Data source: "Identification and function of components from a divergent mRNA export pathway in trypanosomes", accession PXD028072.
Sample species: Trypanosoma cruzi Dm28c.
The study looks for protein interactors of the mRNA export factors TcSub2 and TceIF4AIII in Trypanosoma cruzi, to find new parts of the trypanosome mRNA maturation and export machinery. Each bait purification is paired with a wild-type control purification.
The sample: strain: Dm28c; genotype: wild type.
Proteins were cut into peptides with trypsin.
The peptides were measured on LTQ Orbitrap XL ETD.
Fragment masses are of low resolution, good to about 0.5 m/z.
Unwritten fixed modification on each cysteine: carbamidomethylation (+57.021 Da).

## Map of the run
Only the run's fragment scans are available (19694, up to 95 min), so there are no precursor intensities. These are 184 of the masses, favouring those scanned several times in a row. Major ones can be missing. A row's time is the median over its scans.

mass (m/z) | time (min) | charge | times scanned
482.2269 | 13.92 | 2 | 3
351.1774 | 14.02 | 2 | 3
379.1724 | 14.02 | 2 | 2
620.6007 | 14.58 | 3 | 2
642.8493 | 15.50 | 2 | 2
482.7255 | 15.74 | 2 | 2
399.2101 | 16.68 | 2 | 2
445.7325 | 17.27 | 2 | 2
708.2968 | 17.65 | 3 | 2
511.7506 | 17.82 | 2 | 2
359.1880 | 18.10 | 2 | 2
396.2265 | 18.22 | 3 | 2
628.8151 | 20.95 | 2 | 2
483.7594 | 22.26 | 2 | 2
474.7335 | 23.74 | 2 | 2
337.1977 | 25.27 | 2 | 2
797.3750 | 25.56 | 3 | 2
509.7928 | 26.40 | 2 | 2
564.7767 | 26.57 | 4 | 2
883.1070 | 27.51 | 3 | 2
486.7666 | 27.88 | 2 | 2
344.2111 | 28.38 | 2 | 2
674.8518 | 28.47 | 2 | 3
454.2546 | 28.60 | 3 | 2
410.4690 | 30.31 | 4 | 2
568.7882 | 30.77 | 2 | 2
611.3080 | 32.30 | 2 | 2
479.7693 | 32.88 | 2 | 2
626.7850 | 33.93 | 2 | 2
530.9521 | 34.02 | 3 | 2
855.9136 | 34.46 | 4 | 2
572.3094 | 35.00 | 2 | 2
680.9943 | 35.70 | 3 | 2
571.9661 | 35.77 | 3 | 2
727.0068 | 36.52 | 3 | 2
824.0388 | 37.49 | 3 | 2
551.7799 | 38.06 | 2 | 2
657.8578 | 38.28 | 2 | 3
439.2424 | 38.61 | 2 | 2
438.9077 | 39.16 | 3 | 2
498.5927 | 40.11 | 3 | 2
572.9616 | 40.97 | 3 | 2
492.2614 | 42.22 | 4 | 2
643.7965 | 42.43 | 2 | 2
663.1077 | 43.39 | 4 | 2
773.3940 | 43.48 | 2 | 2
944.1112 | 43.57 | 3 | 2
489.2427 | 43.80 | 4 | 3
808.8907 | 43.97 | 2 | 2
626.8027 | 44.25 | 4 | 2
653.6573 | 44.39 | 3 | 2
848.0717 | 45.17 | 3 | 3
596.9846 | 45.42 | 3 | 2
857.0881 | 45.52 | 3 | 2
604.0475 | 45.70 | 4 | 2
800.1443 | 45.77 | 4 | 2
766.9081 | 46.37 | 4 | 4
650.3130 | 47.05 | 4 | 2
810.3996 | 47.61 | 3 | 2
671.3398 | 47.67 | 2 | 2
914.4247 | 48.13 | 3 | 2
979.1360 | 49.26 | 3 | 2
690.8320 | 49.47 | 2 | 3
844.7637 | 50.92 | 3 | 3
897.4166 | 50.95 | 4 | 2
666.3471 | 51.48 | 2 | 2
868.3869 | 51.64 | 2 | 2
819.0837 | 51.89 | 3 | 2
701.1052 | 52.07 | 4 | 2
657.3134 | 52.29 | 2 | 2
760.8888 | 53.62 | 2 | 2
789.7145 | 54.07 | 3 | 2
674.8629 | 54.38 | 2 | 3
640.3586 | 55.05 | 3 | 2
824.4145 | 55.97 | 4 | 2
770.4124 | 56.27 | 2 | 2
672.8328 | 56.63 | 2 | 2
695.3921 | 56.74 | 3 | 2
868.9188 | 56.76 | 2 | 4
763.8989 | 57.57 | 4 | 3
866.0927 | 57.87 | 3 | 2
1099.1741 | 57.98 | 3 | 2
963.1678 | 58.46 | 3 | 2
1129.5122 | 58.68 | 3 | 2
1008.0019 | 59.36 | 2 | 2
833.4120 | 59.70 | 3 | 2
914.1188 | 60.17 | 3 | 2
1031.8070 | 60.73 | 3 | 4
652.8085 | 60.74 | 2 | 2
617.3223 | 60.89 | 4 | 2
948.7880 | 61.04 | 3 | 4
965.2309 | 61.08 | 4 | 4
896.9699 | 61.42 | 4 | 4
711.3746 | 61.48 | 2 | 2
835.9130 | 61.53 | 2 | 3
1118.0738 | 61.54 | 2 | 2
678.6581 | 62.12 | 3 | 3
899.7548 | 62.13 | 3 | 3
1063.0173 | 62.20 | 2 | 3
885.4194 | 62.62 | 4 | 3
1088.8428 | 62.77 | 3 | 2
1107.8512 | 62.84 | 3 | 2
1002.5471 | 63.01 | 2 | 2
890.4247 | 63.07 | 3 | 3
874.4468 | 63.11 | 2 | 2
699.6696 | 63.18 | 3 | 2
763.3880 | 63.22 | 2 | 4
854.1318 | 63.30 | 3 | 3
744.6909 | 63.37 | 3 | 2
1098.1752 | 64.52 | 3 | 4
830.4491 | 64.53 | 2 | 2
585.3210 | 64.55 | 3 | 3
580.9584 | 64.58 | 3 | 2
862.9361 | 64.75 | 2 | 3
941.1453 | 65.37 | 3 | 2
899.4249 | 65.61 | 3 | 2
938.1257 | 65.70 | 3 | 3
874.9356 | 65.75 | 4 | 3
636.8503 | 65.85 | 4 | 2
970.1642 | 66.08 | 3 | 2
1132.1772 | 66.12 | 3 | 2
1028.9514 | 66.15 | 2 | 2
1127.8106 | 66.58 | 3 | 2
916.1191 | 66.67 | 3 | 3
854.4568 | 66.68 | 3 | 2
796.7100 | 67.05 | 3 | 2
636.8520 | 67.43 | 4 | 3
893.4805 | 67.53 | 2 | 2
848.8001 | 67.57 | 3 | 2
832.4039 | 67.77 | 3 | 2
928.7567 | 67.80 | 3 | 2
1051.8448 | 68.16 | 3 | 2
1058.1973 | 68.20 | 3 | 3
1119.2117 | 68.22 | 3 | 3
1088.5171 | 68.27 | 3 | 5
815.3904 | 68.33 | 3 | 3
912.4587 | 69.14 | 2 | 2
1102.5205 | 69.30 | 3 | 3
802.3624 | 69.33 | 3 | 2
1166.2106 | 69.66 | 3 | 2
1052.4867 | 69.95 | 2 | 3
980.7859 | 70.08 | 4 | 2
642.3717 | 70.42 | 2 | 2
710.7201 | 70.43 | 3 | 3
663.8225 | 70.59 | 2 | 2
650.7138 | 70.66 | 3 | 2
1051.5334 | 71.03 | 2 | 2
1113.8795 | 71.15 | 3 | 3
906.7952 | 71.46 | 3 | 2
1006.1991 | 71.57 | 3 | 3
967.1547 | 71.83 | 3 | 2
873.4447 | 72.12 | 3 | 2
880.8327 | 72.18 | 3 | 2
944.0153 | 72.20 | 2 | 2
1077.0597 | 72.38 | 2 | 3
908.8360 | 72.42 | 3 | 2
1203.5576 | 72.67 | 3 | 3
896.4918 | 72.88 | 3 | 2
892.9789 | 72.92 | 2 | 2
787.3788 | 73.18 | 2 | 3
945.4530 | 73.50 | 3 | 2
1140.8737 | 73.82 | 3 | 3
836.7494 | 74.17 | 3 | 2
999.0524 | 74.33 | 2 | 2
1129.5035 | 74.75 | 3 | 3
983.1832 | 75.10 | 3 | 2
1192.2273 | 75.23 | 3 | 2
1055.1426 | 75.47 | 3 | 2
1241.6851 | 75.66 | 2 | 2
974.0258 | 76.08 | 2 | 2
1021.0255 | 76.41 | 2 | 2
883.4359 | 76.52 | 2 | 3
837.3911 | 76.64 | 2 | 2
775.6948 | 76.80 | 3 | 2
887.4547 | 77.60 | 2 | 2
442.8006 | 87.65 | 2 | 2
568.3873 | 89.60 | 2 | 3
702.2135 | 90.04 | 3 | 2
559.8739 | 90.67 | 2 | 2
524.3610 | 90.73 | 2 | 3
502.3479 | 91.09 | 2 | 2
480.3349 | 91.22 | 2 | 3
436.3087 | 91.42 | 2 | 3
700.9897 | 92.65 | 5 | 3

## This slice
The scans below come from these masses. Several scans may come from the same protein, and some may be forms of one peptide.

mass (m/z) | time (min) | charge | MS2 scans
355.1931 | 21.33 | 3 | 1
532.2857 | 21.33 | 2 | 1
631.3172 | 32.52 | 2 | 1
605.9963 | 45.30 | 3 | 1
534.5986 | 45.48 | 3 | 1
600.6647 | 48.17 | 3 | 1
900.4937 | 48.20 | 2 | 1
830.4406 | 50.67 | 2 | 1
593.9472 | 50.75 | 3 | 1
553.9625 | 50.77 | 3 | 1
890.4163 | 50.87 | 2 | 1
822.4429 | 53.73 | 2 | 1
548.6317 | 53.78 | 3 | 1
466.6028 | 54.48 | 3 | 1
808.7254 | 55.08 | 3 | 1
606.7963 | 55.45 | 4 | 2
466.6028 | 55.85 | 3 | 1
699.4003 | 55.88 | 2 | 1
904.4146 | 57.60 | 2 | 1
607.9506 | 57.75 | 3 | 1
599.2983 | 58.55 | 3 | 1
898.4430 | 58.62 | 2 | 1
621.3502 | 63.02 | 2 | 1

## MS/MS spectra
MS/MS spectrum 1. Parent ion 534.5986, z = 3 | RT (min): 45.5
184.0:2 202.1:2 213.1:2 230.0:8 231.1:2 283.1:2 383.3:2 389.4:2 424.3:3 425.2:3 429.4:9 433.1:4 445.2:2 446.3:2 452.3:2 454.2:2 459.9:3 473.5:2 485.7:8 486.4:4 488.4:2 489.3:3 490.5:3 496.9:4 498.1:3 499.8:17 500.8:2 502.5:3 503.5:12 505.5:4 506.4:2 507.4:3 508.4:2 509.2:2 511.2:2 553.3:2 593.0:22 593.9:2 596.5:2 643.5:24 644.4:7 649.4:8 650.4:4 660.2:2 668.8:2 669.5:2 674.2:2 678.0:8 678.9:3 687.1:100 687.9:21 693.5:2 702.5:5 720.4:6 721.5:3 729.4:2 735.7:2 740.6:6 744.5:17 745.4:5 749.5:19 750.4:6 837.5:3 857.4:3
Peaks accounted for: 649.4 [y5] | 720.4 [y6 +A] | 857.4 [y7 +H] | 593.0 [y10²⁺ +DVL] | 643.5 [y11²⁺ +T] | 687.1 [y12²⁺ +S] | 744.5 [y13²⁺ +D] | 230.0 [b2 +ND] | 213.1 [b2-NH3] | 202.1 [a2] | 429.4 [y7²⁺ or y11³⁺] | 650.4 [y5 M+1] | 721.5 [y6 M+1]
First choice: NDSTDVLHAPYLEK
Estimated confidence: 99%

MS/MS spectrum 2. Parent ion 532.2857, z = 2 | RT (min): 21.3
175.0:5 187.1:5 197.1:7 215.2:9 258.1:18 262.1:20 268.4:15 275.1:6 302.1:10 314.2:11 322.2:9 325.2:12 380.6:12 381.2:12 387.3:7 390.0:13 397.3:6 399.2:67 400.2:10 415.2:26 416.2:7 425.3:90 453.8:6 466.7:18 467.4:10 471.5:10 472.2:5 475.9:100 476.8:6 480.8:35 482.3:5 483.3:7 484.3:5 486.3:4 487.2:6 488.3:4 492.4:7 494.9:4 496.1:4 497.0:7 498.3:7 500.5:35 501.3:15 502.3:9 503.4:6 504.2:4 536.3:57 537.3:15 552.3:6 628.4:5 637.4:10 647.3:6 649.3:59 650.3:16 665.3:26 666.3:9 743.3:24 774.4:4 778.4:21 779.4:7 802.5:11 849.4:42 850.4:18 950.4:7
Peaks accounted for: 175.0 [y1 +R] | 262.1 [y2 +S] | 399.2 [y3 +H] | 536.3 [y4 +H] | 649.3 [y5 +I] | 325.2 [y5²⁺] | 778.4 [y6 +E] | 390.0 [y6²⁺] | 849.4 [y7 +A] | 425.3 [y7²⁺] | 950.4 [y8 +T] | 475.9 [y8²⁺] | 215.2 [b2 +IT] | 415.2 [b4 +AE] | 665.3 [b6 +IH] | 802.5 [b7 +H] | 381.2 [y3-H2O] | 197.1 [b2-H2O] | 397.3 [b4-H2O] | 647.3 [b6-H2O] | 187.1 [a2] | 258.1 [a3] | 387.3 [a4] | 637.4 [a6] | 774.4 [a7] | 400.2 [y3 M+1] | 416.2 [b4 M+1] | 537.3 [y4 M+1] | 650.3 [y5 M+1] | 666.3 [b6 M+1] | 779.4 [y6 M+1] | 850.4 [y7 M+1]
First choice: ITAEIHHSR
Estimated confidence: 99%

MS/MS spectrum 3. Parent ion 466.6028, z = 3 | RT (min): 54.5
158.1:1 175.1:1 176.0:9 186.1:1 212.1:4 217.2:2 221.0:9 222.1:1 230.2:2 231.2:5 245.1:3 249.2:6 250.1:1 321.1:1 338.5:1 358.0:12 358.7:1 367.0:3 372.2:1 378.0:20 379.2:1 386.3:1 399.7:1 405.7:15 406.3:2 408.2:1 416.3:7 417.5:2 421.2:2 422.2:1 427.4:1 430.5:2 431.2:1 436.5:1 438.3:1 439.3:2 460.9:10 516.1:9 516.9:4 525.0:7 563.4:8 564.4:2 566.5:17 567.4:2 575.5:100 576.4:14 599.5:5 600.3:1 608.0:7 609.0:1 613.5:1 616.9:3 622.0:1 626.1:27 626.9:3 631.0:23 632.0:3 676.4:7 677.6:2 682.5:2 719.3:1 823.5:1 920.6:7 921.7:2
Peaks accounted for: 416.3 [y3 +LKR] | 563.4 [y4 +F] | 676.4 [y5 +L] | 920.6 [y7 +PF] | 525.0 [y8²⁺ +Q] | 575.5 [y9²⁺ +T] | 626.1 [y10²⁺ +T] | 249.2 [b2 +FT] | 566.5 [y9-H2O²⁺] | 616.9 [y10-H2O²⁺] | 231.2 [b2-H2O] | 417.5 [y3 M+1] | 564.4 [y4 M+1] | 677.6 [y5 M+1] | 921.7 [y7 M+1]
First choice: FTTQPFLFLKR
Estimated confidence: 99%

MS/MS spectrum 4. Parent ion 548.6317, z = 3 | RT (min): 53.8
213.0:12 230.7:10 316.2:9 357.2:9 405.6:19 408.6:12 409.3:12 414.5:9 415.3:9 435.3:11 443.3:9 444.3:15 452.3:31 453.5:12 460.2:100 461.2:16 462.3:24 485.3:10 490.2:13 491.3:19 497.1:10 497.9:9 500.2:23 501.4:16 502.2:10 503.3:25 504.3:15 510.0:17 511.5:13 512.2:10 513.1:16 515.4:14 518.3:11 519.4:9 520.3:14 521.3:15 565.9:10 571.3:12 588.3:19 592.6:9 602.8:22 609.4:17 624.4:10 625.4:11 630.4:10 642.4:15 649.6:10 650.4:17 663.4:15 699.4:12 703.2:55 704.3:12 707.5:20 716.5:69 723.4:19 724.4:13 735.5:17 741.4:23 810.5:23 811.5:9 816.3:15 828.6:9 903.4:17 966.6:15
Peaks accounted for: 460.2 [y4] | 588.3 [y5 +Q] | 703.2 [y6 +D] | 816.3 [y7 +L] | 408.6 [y7²⁺] | 903.4 [y8 +S] | 452.3 [y8²⁺] | 609.4 [y11²⁺ +TNV] | 716.5 [y13²⁺ +TI] | 213.0 [b2 +LV] | 642.4 [b6] | 741.4 [b7 +V] | 735.5 [b14²⁺] | 571.3 [y5-NH3] | 624.4 [b6-H2O] | 723.4 [b7-H2O] | 810.5 [b8-H2O] | 461.2 [y4 M+1] | 704.3 [y6 M+1] | 811.5 [b8-H2O M+1]
First choice: LVTITNVSLDQPGMR
Estimated confidence: 99%

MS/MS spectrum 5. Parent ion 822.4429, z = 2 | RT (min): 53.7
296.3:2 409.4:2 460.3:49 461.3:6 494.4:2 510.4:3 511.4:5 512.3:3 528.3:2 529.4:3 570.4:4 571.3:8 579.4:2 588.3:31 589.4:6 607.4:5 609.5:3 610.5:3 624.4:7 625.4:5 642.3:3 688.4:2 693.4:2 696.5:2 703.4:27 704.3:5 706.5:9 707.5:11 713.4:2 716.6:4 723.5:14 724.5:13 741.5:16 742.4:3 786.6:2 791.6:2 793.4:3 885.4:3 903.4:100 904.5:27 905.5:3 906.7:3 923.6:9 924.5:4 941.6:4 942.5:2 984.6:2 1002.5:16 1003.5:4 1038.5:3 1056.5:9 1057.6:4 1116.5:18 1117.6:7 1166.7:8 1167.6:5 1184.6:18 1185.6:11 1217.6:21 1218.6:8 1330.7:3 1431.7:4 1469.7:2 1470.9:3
Same neutral mass as scan 4, in a different charge state and at about the same time. The peaks in common include scan 4's b6, b7, y4, y5, y6, y8, y11²⁺ and y13²⁺.
Peaks accounted for: 460.3 [y4] | 588.3 [y5 +Q] | 703.4 [y6 +D] | 903.4 [y8 +SL] | 1002.5 [y9 +V] | 1116.5 [y10 +N] | 1217.6 [y11 +T] | 609.5 [y11²⁺] | 1330.7 [y12 +I] | 1431.7 [y13 +T] | 716.6 [y13²⁺] | 528.3 [b5] | 642.3 [b6 +N] | 741.5 [b7 +V] | 941.6 [b9 +SL] | 1056.5 [b10 +D] | 1184.6 [b11 +Q] | 1469.7 [b14 +PGM] | 570.4 [y5-H2O] | 571.3 [y5-NH3] | 885.4 [y8-H2O] | 984.6 [y9-H2O] | 707.5 [y13-H2O²⁺] | 296.3 [b3-H2O] | 409.4 [b4-H2O] | 510.4 [b5-H2O] | 624.4 [b6-H2O] | 723.5 [b7-H2O] | 923.6 [b9-H2O] | 1038.5 [b10-H2O] | 1166.7 [b11-H2O] | 713.4 [a7] | 461.3 [y4 M+1] | 589.4 [y5 M+1] | 704.3 [y6 M+1] | 742.4 [b7 M+1] | 904.5 [y8 M+1] | 942.5 [b9 M+1] | 1003.5 [y9 M+1] | 1057.6 [b10 M+1] | 1117.6 [y10 M+1] | 1185.6 [b11 M+1] | 1218.6 [y11 M+1]
First choice: LVTITNVSLDQPGMR
Estimated confidence: 99%

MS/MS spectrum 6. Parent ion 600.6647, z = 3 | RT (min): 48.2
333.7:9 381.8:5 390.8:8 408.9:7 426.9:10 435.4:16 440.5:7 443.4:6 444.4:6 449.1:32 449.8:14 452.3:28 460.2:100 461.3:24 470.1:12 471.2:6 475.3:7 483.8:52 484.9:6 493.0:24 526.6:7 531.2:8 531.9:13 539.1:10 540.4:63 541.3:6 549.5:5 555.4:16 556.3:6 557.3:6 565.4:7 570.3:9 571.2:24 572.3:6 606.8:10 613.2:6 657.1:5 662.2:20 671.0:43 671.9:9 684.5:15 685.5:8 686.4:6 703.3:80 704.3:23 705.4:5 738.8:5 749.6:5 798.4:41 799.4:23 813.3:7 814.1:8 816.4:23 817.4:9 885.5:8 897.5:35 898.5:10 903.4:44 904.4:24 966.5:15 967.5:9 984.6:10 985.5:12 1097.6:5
Compared with scan 4, the neutral mass is about 156.10 Da heavier. Shared peaks include that scan's y4, y6, y7 and y8. Shifted by that mass: scan 4's b6 to 798.4 (b7 here), b7 to 897.5 (b8 here).
Peaks accounted for: 460.2 [y4] | 703.3 [y6 +DQ] | 816.4 [y7 +L] | 903.4 [y8 +S] | 684.5 [b6] | 798.4 [b7 +N] | 897.5 [b8 +V] | 449.1 [b8²⁺] | 984.6 [b9 +S] | 1097.6 [b10 +L] | 606.8 [b11²⁺ +D] | 671.0 [b12²⁺ +Q] | 570.3 [y5-H2O] | 571.2 [y5-NH3] | 565.4 [b5-H2O] | 966.5 [b9-H2O] | 483.8 [b9-H2O²⁺] | 540.4 [b10-H2O²⁺] | 555.4 [a5] | 452.3 [y8²⁺ or b4-H2O] | 461.3 [y4 M+1] | 572.3 [y5-NH3 M+1] | 685.5 [b6 M+1] | 704.3 [y6 M+1] | 799.4 [b7 M+1] | 817.4 [y7 M+1] | 898.5 [b8 M+1] | 904.4 [y8 M+1] | 967.5 [b9-H2O M+1]
First choice: RLVTITNVSLDQPGMR
Estimated confidence: 99%

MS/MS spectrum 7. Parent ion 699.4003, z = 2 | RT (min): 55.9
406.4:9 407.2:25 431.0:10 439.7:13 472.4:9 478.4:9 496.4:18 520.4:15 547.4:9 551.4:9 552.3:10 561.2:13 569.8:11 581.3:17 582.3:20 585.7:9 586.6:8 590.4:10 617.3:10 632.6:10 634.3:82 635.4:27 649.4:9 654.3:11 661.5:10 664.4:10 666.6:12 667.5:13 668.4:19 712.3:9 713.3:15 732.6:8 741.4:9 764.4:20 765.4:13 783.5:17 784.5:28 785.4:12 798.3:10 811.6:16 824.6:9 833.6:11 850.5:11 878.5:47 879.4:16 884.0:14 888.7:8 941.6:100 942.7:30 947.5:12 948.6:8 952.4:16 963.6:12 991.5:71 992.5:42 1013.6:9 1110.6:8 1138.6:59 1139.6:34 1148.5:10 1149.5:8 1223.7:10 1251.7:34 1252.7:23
Peaks accounted for: 407.2 [y3 +FLK] | 520.4 [y4 +L] | 667.5 [y5 +F] | 764.4 [y6 +P] | 634.3 [b5] | 878.5 [b7 +PF] | 991.5 [b8 +L] | 1138.6 [b9 +F] | 1251.7 [b10 +L] | 617.3 [b5-NH3] | 713.3 [b6-H2O] | 478.4 [a4] | 1110.6 [a9] | 1223.7 [y10-H2O or a10] | 635.4 [b5 M+1] | 879.4 [b7 M+1] | 992.5 [b8 M+1] | 1139.6 [b9 M+1] | 1252.7 [b10 M+1]
First choice: RFTTQPFLFLK
Estimated confidence: 99%

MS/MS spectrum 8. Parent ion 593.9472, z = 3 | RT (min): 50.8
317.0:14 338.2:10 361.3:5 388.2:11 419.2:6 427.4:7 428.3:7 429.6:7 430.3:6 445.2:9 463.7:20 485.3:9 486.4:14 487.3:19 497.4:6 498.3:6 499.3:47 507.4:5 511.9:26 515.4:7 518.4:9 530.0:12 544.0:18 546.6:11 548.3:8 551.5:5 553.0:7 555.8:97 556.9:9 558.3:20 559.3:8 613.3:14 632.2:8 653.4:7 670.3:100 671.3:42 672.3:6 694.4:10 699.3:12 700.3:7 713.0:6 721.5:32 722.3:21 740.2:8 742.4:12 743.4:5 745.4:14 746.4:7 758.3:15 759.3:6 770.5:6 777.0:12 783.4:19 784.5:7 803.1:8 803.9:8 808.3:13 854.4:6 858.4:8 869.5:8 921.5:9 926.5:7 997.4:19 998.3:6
Peaks accounted for: 338.2 [y2 +YR] | 485.3 [y3 +F] | 613.3 [y4 +Q] | 670.3 [y5 +G] | 783.4 [y6 +L] | 854.4 [y7 +A] | 511.9 [y9²⁺ +PA] | 445.2 [b3 +HCF] | 758.3 [b6 +PES] | 926.5 [b8 +PA] | 997.4 [b9 +A] | 499.3 [b9²⁺] | 721.5 [b13²⁺] | 740.2 [b6-H2O] | 463.7 [b8²⁺ or y8²⁺] | 759.3 [b6 M+1] | 784.5 [y6 M+1] | 998.3 [b9 M+1]
First choice: HCFPESPAALGQFYR
Estimated confidence: 99%

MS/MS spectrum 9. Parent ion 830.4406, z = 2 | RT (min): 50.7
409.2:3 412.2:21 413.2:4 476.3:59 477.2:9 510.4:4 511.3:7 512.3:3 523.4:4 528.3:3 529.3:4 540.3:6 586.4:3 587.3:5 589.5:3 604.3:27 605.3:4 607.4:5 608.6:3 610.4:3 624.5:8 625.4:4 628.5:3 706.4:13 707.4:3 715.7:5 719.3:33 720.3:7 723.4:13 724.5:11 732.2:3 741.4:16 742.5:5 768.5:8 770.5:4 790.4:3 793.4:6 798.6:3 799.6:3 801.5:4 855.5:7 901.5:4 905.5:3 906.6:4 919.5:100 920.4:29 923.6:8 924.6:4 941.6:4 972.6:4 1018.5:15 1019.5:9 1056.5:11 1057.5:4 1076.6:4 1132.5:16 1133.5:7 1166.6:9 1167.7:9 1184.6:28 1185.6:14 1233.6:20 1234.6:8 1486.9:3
Relative to scan 4, this peptide measures about 15.99 Da heavier. Recurring here: that scan's b7. Shifted by that mass: that scan's y4 to 476.3, y5 to 604.3, y6 to 719.3, y8 to 919.5.
Peaks accounted for: 476.3 [y4] | 604.3 [y5 +Q] | 719.3 [y6 +D] | 919.5 [y8 +SL] | 1018.5 [y9 +V] | 1132.5 [y10 +N] | 1233.6 [y11 +T] | 528.3 [b5] | 741.4 [b7 +NV] | 941.6 [b9 +SL] | 1056.5 [b10 +D] | 1184.6 [b11 +Q] | 587.3 [y5-NH3] | 901.5 [y8-H2O] | 409.2 [b4-H2O] | 511.3 [b5-NH3] | 624.5 [b6-H2O] | 723.4 [b7-H2O] | 923.6 [b9-H2O] | 1166.6 [b11-H2O] | 1167.7 [b11-NH3] | 477.2 [y4 M+1] | 605.3 [y5 M+1] | 720.3 [y6 M+1] | 742.5 [b7 M+1] | 920.4 [y8 M+1] | 1019.5 [y9 M+1] | 1057.5 [b10 M+1] | 1133.5 [y10 M+1] | 1185.6 [b11 M+1] | 1234.6 [y11 M+1]
First choice: LVTITNVSLDQPGM(ox)R
Estimated confidence: 98%

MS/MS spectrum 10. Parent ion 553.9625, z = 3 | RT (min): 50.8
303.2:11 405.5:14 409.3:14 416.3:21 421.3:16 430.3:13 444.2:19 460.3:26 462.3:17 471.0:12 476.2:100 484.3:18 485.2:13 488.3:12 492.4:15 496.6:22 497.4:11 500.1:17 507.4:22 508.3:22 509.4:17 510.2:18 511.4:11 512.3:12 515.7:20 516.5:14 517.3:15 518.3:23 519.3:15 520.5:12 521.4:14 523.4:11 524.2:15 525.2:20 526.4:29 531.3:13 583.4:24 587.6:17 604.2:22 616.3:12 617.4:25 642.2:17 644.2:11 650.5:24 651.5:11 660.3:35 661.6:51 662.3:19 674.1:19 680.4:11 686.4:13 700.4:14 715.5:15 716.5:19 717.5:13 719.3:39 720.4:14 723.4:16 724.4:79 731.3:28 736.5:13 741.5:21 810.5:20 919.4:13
Same neutral mass as scan 9, in a different charge state and at about the same time. The peaks in common include scan 9's b7, y4, y5, y6 and y8.
Peaks accounted for: 476.2 [y4] | 604.2 [y5 +Q] | 719.3 [y6 +D] | 919.4 [y8 +SL] | 460.3 [y8²⁺] | 617.4 [y11²⁺ +TNV] | 674.1 [y12²⁺ +I] | 724.4 [y13²⁺ +T] | 642.2 [b6] | 741.5 [b7 +V] | 510.2 [b5-H2O or y9²⁺] | 720.4 [y6 M+1]
First choice: LVTITNVSLDQPGM(ox)R
Estimated confidence: 98%

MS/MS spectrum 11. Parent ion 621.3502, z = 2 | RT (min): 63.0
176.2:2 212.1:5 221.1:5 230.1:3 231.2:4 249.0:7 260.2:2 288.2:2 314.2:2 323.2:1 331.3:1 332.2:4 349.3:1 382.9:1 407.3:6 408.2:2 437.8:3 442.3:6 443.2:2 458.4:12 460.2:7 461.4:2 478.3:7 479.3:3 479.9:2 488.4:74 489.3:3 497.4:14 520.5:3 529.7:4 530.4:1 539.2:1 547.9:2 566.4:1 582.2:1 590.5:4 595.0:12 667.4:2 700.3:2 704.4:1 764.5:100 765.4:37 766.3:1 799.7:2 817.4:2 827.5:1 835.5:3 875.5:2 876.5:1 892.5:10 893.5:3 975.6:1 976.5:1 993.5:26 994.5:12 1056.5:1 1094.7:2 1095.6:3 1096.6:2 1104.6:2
Against scan 7, this peptide measures about 156.10 Da lighter. Shared peaks include scan 7's y3, y4 and y6. Moved by the same mass: scan 7's b5 to 478.3 (b4 here), b8 to 835.5 (b7 here), b10 to 1095.6 (b9 here).
Peaks accounted for: 260.2 [y2 +LK] | 407.3 [y3 +F] | 520.5 [y4 +L] | 764.5 [y6 +PF] | 892.5 [y7 +Q] | 993.5 [y8 +T] | 497.4 [y8²⁺] | 547.9 [y9²⁺ +T] | 249.0 [b2 +FT] | 478.3 [b4 +TQ] | 835.5 [b7 +PFL] | 1095.6 [b9 +FL] | 875.5 [y7-NH3] | 488.4 [y8-H2O²⁺] | 231.2 [b2-H2O] | 332.2 [b3-H2O] | 460.2 [b4-H2O] | 221.1 [a2] | 408.2 [y3 M+1] | 479.3 [b4 M+1] | 765.4 [y6 M+1] | 876.5 [y7-NH3 M+1] | 893.5 [y7 M+1] | 994.5 [y8 M+1] | 1096.6 [b9 M+1]
First choice: FTTQPFLFLK
Estimated confidence: 99%

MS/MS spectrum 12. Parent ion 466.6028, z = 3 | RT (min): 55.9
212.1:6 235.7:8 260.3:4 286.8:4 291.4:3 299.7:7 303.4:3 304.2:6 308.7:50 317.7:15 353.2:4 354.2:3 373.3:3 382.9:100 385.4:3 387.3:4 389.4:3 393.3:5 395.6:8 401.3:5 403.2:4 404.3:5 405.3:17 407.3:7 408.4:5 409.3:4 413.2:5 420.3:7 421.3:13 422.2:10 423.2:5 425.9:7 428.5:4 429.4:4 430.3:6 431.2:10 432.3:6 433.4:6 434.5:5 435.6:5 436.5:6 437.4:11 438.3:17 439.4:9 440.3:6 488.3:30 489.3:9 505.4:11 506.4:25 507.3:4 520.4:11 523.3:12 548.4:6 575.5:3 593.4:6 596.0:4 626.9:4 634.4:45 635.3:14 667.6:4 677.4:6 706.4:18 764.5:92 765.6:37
The same neutral mass as scan 7, in a different charge state and at about the same time. The peaks in common include that scan's b5, y3, y4 and y6.
Peaks accounted for: 260.3 [y2 +LK] | 407.3 [y3 +F] | 520.4 [y4 +L] | 764.5 [y6 +PF] | 382.9 [y6²⁺] | 304.2 [b2 +RF] | 405.3 [b3 +T] | 506.4 [b4 +T] | 634.4 [b5 +Q] | 317.7 [b5²⁺] | 308.7 [b5-H2O²⁺] | 488.3 [b4-H2O or y8-H2O²⁺] | 507.3 [b4 M+1] | 635.3 [b5 M+1] | 765.6 [y6 M+1]
First choice: RFTTQPFLFLK
Estimated confidence: 99%

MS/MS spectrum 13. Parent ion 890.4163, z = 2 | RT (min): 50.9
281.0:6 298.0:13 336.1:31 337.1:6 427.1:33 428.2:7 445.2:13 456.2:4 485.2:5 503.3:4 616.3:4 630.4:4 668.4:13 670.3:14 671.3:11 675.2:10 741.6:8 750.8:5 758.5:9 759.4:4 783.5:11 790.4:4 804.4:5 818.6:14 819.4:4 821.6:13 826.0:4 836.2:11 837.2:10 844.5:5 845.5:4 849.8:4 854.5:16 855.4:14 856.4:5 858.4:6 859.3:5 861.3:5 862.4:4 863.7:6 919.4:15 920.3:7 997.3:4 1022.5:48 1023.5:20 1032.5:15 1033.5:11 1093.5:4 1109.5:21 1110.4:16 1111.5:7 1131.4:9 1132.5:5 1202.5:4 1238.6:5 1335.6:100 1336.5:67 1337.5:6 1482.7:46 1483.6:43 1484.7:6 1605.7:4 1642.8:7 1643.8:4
The same neutral mass as scan 8, at another charge and at about the same time. The peaks in common include scan 8's b3, b9, y3, y5, y6 and y7.
Peaks accounted for: 485.2 [y3 +FYR] | 670.3 [y5 +GQ] | 783.5 [y6 +L] | 854.5 [y7 +A] | 1022.5 [y9 +PA] | 1109.5 [y10 +S] | 1238.6 [y11 +E] | 1335.6 [y12 +P] | 668.4 [y12²⁺] | 1482.7 [y13 +F] | 1642.8 [y14 +C] | 298.0 [b2 +HC] | 445.2 [b3 +F] | 997.3 [b9] | 1605.7 [b14] | 427.1 [b3-H2O] | 428.2 [b3-H2O M+1] | 1023.5 [y9 M+1] | 1336.5 [y12 M+1] | 1483.6 [y13 M+1] | 1643.8 [y14 M+1]
First choice: HCFPESPAALGQFYR
Estimated confidence: 99%

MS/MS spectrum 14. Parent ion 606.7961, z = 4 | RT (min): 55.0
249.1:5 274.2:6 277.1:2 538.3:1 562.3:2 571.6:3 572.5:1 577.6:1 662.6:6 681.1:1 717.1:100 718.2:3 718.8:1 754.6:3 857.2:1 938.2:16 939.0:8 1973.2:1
Peaks accounted for: 274.2 [y2 +VR] | 662.6 [y16³⁺] | 717.1 [y17³⁺ +Y] | 754.6 [y18³⁺ +I] | 277.1 [b2 +YI] | 249.1 [a2]
First choice: YIYGDEWHLLYPAREEDVR
Estimated confidence: 90%

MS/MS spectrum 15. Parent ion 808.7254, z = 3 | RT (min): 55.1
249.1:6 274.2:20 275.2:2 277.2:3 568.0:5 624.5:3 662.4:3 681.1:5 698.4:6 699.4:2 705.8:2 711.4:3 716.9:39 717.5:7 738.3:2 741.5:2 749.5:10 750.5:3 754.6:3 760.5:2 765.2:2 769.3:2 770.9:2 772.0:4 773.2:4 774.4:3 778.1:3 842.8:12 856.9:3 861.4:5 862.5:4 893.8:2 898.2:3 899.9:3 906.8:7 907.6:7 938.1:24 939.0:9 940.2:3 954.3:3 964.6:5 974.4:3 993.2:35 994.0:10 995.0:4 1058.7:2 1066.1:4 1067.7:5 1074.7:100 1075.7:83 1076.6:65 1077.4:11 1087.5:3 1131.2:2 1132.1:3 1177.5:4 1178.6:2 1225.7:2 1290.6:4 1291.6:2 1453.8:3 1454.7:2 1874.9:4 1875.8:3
The same neutral mass as scan 14, in a different charge state and at about the same time. Recurring here: scan 14's b2, y2, y17³⁺ and y18³⁺.
Peaks accounted for: 274.2 [y2 +VR] | 568.0 [y9²⁺] | 624.5 [y10²⁺ +L] | 681.1 [y11²⁺ +L] | 749.5 [y12²⁺ +H] | 842.8 [y13²⁺ +W] | 964.6 [y15²⁺ +DE] | 993.2 [y16²⁺ +G] | 1074.7 [y17²⁺ +Y] | 716.9 [y17³⁺] | 1131.2 [y18²⁺ +I] | 754.6 [y18³⁺] | 277.2 [b2 +YI] | 1177.5 [b9] | 1290.6 [b10 +L] | 1453.8 [b11 +Y] | 1178.6 [b9 M+1] | 1291.6 [b10 M+1] | 1454.7 [b11 M+1]
First choice: YIYGDEWHLLYPAREEDVR
Estimated confidence: 99%

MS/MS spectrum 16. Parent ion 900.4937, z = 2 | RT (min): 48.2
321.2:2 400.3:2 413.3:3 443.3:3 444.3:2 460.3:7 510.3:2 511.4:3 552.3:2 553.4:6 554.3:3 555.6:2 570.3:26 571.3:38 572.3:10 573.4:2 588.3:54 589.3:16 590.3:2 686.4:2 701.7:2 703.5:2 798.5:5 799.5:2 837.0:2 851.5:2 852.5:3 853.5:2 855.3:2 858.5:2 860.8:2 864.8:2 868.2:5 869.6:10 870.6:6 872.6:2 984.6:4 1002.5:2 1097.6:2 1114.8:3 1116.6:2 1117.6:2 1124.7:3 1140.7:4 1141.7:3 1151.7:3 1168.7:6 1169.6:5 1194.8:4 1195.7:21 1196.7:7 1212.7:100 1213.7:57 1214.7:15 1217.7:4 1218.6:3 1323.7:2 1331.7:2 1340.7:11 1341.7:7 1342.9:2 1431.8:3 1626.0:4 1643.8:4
The same neutral mass as scan 6, in a different charge state and at about the same time. Recurring here: scan 6's b9, b10, y4 and y6.
Peaks accounted for: 460.3 [y4] | 588.3 [y5 +Q] | 703.5 [y6 +D] | 1116.6 [y10] | 1217.7 [y11 +T] | 1431.8 [y13 +TI] | 1643.8 [y15 +LV] | 984.6 [b9] | 1097.6 [b10 +L] | 1212.7 [b11 +D] | 1340.7 [b12 +Q] | 570.3 [y5-H2O] | 571.3 [y5-NH3] | 686.4 [y6-NH3] | 1194.8 [b11-H2O] | 1195.7 [b11-NH3] | 1323.7 [b12-NH3] | 869.6 [a8] | 572.3 [y5-NH3 M+1] | 589.3 [y5 M+1] | 1196.7 [b11-NH3 M+1] | 1213.7 [b11 M+1] | 1218.6 [y11 M+1] | 1341.7 [b12 M+1]
First choice: RLVTITNVSLDQPGMR
Estimated confidence: 99%

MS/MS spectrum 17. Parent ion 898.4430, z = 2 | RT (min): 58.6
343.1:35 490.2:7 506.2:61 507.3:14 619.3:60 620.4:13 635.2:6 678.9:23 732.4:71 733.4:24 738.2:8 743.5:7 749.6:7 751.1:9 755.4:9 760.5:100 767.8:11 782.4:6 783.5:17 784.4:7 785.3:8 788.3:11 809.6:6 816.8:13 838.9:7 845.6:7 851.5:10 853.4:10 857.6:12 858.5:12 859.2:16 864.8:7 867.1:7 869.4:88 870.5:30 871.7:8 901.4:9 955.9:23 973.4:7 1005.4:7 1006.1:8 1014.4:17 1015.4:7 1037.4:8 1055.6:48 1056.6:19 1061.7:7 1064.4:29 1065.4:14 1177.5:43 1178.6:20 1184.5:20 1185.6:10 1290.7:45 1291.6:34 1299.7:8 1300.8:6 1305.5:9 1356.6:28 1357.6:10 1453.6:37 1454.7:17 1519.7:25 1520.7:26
Against scan 15, the neutral mass is about 628.28 Da lighter. Shared peaks include that scan's b9, b10 and b11. Shifted by that mass, divided by the ion's charge: scan 15's y16²⁺ to 678.9 (y11²⁺ here), y17²⁺ to 760.5 (y12²⁺ here).
Peaks accounted for: 343.1 [y3 +PAR] | 506.2 [y4 +Y] | 619.3 [y5 +L] | 732.4 [y6 +L] | 869.4 [y7 +H] | 1055.6 [y8 +W] | 1184.5 [y9 +E] | 1299.7 [y10 +D] | 1356.6 [y11 +G] | 678.9 [y11²⁺] | 1519.7 [y12 +Y] | 760.5 [y12²⁺] | 1064.4 [b8] | 1177.5 [b9 +L] | 1290.7 [b10 +L] | 1453.6 [b11 +Y] | 851.5 [y7-H2O] | 1037.4 [y8-H2O] | 507.3 [y4 M+1] | 620.4 [y5 M+1] | 733.4 [y6 M+1] | 870.5 [y7 M+1] | 1056.6 [y8 M+1] | 1065.4 [b8 M+1] | 1178.6 [b9 M+1] | 1185.6 [y9 M+1] | 1291.6 [b10 M+1] | 1300.8 [y10 M+1] | 1357.6 [y11 M+1] | 1454.7 [b11 M+1] | 1520.7 [y12 M+1]
First choice: YIYGDEWHLLYPAR
Estimated confidence: 99%

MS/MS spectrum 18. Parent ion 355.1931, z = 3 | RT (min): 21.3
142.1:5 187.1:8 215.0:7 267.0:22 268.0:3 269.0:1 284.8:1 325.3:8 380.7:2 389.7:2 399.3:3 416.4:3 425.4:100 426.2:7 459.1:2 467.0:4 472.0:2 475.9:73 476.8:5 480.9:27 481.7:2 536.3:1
The same neutral mass as scan 2, at another charge and at about the same time. The peaks in common include that scan's b2, y3, y4, y5²⁺, y6²⁺, y7²⁺ and y8²⁺.
Peaks accounted for: 399.3 [y3 +HSR] | 536.3 [y4 +H] | 325.3 [y5²⁺ +I] | 389.7 [y6²⁺ +E] | 425.4 [y7²⁺ +A] | 475.9 [y8²⁺ +T] | 215.0 [b2 +IT] | 416.4 [y7-H2O²⁺] | 467.0 [y8-H2O²⁺] | 187.1 [a2]
First choice: ITAEIHHSR
Estimated confidence: 99%

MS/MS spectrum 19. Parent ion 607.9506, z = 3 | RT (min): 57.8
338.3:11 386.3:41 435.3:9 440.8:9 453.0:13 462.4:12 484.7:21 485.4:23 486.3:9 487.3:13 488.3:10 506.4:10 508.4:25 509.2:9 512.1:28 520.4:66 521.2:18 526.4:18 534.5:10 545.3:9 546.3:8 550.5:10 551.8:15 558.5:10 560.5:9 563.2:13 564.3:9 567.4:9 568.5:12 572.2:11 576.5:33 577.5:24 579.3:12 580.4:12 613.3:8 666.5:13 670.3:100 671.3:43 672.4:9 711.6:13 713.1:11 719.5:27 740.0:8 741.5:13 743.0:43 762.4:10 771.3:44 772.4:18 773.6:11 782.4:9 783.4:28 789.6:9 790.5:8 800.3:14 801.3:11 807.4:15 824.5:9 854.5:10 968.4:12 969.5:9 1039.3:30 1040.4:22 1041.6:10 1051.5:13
Against scan 8, this peptide measures about 42.01 Da heavier. The peaks in common include scan 8's y2, y4, y5, y6, y7 and y9²⁺. Moved by the same mass, divided by the ion's charge: scan 8's b3 to 487.3, b6 to 800.3, b8 to 968.4, b9 to 1039.3, b9²⁺ to 520.4.
Peaks accounted for: 338.3 [y2 +YR] | 613.3 [y4 +QF] | 670.3 [y5 +G] | 783.4 [y6 +L] | 854.5 [y7 +A] | 512.1 [y9²⁺ +PA] | 487.3 [b3 +(ac)-HCF] | 800.3 [b6 +PES] | 968.4 [b8 +PA] | 484.7 [b8²⁺] | 1039.3 [b9 +A] | 520.4 [b9²⁺] | 576.5 [b10²⁺ +L] | 743.0 [b13²⁺ +GQF] | 824.5 [b14²⁺ +Y] | 671.3 [y5 M+1] | 969.5 [b8 M+1] | 1040.4 [b9 M+1]
First choice: (ac)-HCFPESPAALGQFYR
Estimated confidence: 80%

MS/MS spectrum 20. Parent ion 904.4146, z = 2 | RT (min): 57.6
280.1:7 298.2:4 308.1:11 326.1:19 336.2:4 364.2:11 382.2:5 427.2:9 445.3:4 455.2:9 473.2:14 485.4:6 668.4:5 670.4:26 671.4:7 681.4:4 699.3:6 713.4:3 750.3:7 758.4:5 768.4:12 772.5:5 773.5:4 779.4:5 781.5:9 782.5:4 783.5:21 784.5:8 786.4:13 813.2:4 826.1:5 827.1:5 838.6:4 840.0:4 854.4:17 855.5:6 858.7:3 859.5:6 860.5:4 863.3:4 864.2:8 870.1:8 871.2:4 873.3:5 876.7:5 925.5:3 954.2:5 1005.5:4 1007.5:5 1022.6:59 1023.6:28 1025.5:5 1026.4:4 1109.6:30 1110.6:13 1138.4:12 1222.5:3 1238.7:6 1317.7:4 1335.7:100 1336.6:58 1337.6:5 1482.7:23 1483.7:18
Relative to scan 8, the neutral mass is about 27.99 Da heavier. Shared peaks include scan 8's y3, y5, y6 and y7. Shifted by that mass: scan 8's b3 to 473.2, b6 to 786.4, b8 to 954.2, b9 to 1025.5.
Peaks accounted for: 485.4 [y3 +FYR] | 670.4 [y5 +GQ] | 783.5 [y6 +L] | 854.4 [y7 +A] | 925.5 [y8 +A] | 1022.6 [y9 +P] | 1109.6 [y10 +S] | 1238.7 [y11 +E] | 1335.7 [y12 +P] | 668.4 [y12²⁺] | 1482.7 [y13 +F] | 326.1 [b2 +(fo)-HC] | 473.2 [b3 +F] | 699.3 [b5 +PE] | 786.4 [b6 +S] | 954.2 [b8 +PA] | 1025.5 [b9 +A] | 1138.4 [b10 +L] | 1005.5 [y9-NH3] | 1317.7 [y12-H2O] | 308.1 [b2-H2O] | 455.2 [b3-H2O] | 681.4 [b5-H2O] | 768.4 [b6-H2O] | 1007.5 [b9-H2O] | 298.2 [a2] | 445.3 [a3] | 758.4 [a6] | 784.5 [y6 M+1] | 855.5 [y7 M+1] | 1023.6 [y9 M+1] | 1026.4 [b9 M+1] | 1110.6 [y10 M+1] | 1336.6 [y12 M+1] | 1483.7 [y13 M+1]
First choice: (fo)-HCFPESPAALGQFYR
Estimated confidence: 85%

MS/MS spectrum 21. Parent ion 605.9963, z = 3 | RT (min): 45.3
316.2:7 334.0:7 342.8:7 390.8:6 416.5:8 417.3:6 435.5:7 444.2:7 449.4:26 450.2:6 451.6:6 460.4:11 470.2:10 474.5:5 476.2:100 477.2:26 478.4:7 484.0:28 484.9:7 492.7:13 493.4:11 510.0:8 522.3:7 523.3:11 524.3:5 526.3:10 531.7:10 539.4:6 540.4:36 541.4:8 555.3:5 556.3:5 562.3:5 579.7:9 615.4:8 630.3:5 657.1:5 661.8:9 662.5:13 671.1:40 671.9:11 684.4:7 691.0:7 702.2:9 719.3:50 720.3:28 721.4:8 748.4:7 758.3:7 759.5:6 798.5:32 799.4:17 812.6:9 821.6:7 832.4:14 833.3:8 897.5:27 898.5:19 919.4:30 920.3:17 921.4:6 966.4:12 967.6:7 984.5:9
Against scan 16, the neutral mass is about 15.99 Da heavier. Recurring here: that scan's b9. Moved by the same mass: scan 16's y4 to 476.2, y6 to 719.3.
Peaks accounted for: 476.2 [y4] | 719.3 [y6 +DQ] | 832.4 [y7 +L] | 919.4 [y8 +S] | 460.4 [y8²⁺] | 470.2 [b4] | 684.4 [b6 +IT] | 798.5 [b7 +N] | 897.5 [b8 +V] | 449.4 [b8²⁺] | 984.5 [b9 +S] | 492.7 [b9²⁺] | 671.1 [b12²⁺ +LDQ] | 702.2 [y6-NH3] | 484.0 [b9-H2O²⁺] | 540.4 [b10-H2O²⁺] | 812.6 [b15-H2O²⁺] | 477.2 [y4 M+1] | 720.3 [y6 M+1] | 799.4 [b7 M+1] | 833.3 [y7 M+1] | 898.5 [b8 M+1] | 920.3 [y8 M+1]
First choice: RLVTITNVSLDQPGM(ox)R
Estimated confidence: 98%

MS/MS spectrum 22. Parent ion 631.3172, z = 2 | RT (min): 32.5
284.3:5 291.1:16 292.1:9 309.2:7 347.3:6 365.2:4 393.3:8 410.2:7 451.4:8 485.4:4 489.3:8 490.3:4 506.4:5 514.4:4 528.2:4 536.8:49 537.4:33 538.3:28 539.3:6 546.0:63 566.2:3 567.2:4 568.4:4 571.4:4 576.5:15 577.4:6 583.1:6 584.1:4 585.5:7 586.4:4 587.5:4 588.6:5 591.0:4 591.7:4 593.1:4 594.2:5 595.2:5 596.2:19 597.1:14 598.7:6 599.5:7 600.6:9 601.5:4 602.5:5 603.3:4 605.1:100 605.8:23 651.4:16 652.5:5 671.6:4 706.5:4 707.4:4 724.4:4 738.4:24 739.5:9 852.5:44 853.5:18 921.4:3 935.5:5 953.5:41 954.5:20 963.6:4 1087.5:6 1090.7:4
Peaks accounted for: 451.4 [y3 +YLR] | 538.3 [y4 +S] | 651.4 [y5 +L] | 738.4 [y6 +S] | 852.5 [y7 +N] | 953.5 [y8 +T] | 1090.7 [y9 +H] | 546.0 [y9²⁺] | 309.2 [b3 +GNH] | 410.2 [b4 +T] | 724.4 [b7 +NSL] | 1087.5 [b10 +SYL] | 935.5 [y8-H2O] | 536.8 [y9-H2O²⁺] | 291.1 [b3-H2O] | 393.3 [b4-NH3] | 707.4 [b7-NH3] | 539.3 [y4 M+1] | 652.5 [y5 M+1] | 739.5 [y6 M+1] | 853.5 [y7 M+1] | 954.5 [y8 M+1]
First choice: GNHTNSLSYLR
Estimated confidence: 99%

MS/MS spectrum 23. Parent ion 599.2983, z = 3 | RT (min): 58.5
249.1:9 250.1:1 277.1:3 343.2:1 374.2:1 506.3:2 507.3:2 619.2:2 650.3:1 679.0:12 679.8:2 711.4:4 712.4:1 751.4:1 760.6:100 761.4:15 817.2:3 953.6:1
Same neutral mass as scan 17, at another charge and at about the same time. Recurring here: scan 17's y3, y4, y11²⁺ and y12²⁺.
Peaks accounted for: 343.2 [y3 +PAR] | 506.3 [y4 +Y] | 679.0 [y11²⁺] | 760.6 [y12²⁺ +Y] | 817.2 [y13²⁺ +I] | 277.1 [b2 +YI] | 249.1 [a2 or b4²⁺]
First choice: YIYGDEWHLLYPAR
Estimated confidence: 99%

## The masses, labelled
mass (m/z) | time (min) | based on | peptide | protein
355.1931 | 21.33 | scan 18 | ITAEIHHSR | Flagellum attachment zone protein 2 (A0A2V2V5M8)
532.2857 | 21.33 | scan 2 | ITAEIHHSR | Flagellum attachment zone protein 2 (A0A2V2V5M8)
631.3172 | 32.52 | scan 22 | GNHTNSLSYLR | Flagellum attachment zone protein 2 (A0A2V2V5M8)
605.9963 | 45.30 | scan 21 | RLVTITNVSLDQPGM(ox)R | Flagellum attachment zone protein 2 (A0A2V2V5M8)
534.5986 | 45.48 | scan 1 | NDSTDVLHAPYLEK | Flagellum attachment zone protein 2 (A0A2V2V5M8)
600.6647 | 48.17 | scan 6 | RLVTITNVSLDQPGMR | Flagellum attachment zone protein 2 (A0A2V2V5M8)
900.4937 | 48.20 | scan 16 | RLVTITNVSLDQPGMR | Flagellum attachment zone protein 2 (A0A2V2V5M8)
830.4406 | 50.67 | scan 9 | LVTITNVSLDQPGM(ox)R | Flagellum attachment zone protein 2 (A0A2V2V5M8)
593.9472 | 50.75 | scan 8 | HCFPESPAALGQFYR | Flagellum attachment zone protein 2 (A0A2V2V5M8)
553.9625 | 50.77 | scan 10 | LVTITNVSLDQPGM(ox)R | Flagellum attachment zone protein 2 (A0A2V2V5M8)
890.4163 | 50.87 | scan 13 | HCFPESPAALGQFYR | Flagellum attachment zone protein 2 (A0A2V2V5M8)
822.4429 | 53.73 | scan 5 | LVTITNVSLDQPGMR | Flagellum attachment zone protein 2 (A0A2V2V5M8)
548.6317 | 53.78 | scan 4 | LVTITNVSLDQPGMR | Flagellum attachment zone protein 2 (A0A2V2V5M8)
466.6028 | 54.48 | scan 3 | FTTQPFLFLKR | Flagellum attachment zone protein 2 (A0A2V2V5M8)
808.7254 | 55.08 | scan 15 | YIYGDEWHLLYPAREEDVR | Flagellum attachment zone protein 2 (A0A2V2V5M8)
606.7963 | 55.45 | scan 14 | YIYGDEWHLLYPAREEDVR | Flagellum attachment zone protein 2 (A0A2V2V5M8)
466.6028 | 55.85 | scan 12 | RFTTQPFLFLK | Flagellum attachment zone protein 2 (A0A2V2V5M8)
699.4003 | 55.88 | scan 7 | RFTTQPFLFLK | Flagellum attachment zone protein 2 (A0A2V2V5M8)
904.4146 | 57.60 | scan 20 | (fo)-HCFPESPAALGQFYR | Flagellum attachment zone protein 2 (A0A2V2V5M8)
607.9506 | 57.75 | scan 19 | (ac)-HCFPESPAALGQFYR (uncertain) | Flagellum attachment zone protein 2 (A0A2V2V5M8), if the peptide is right
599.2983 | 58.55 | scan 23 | YIYGDEWHLLYPAR | Flagellum attachment zone protein 2 (A0A2V2V5M8)
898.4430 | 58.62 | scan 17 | YIYGDEWHLLYPAR | Flagellum attachment zone protein 2 (A0A2V2V5M8)
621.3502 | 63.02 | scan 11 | FTTQPFLFLK | Flagellum attachment zone protein 2 (A0A2V2V5M8)

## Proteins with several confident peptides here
- Scans 1, 2, 3, 4, 5, 6, 7, 8, 9, 10, 11, 12, 13, 14, 15, 16, 17, 18, 20, 21, 22 and 23: 11 peptides of Flagellum attachment zone protein 2 (C4B63_41g229, A0A2V2V5M8). These scans cover residues 680-693, 745-763, 779-803, 814-825, 831-845 and 862-872 of its 1420 residues. Scan 19 may belong here too.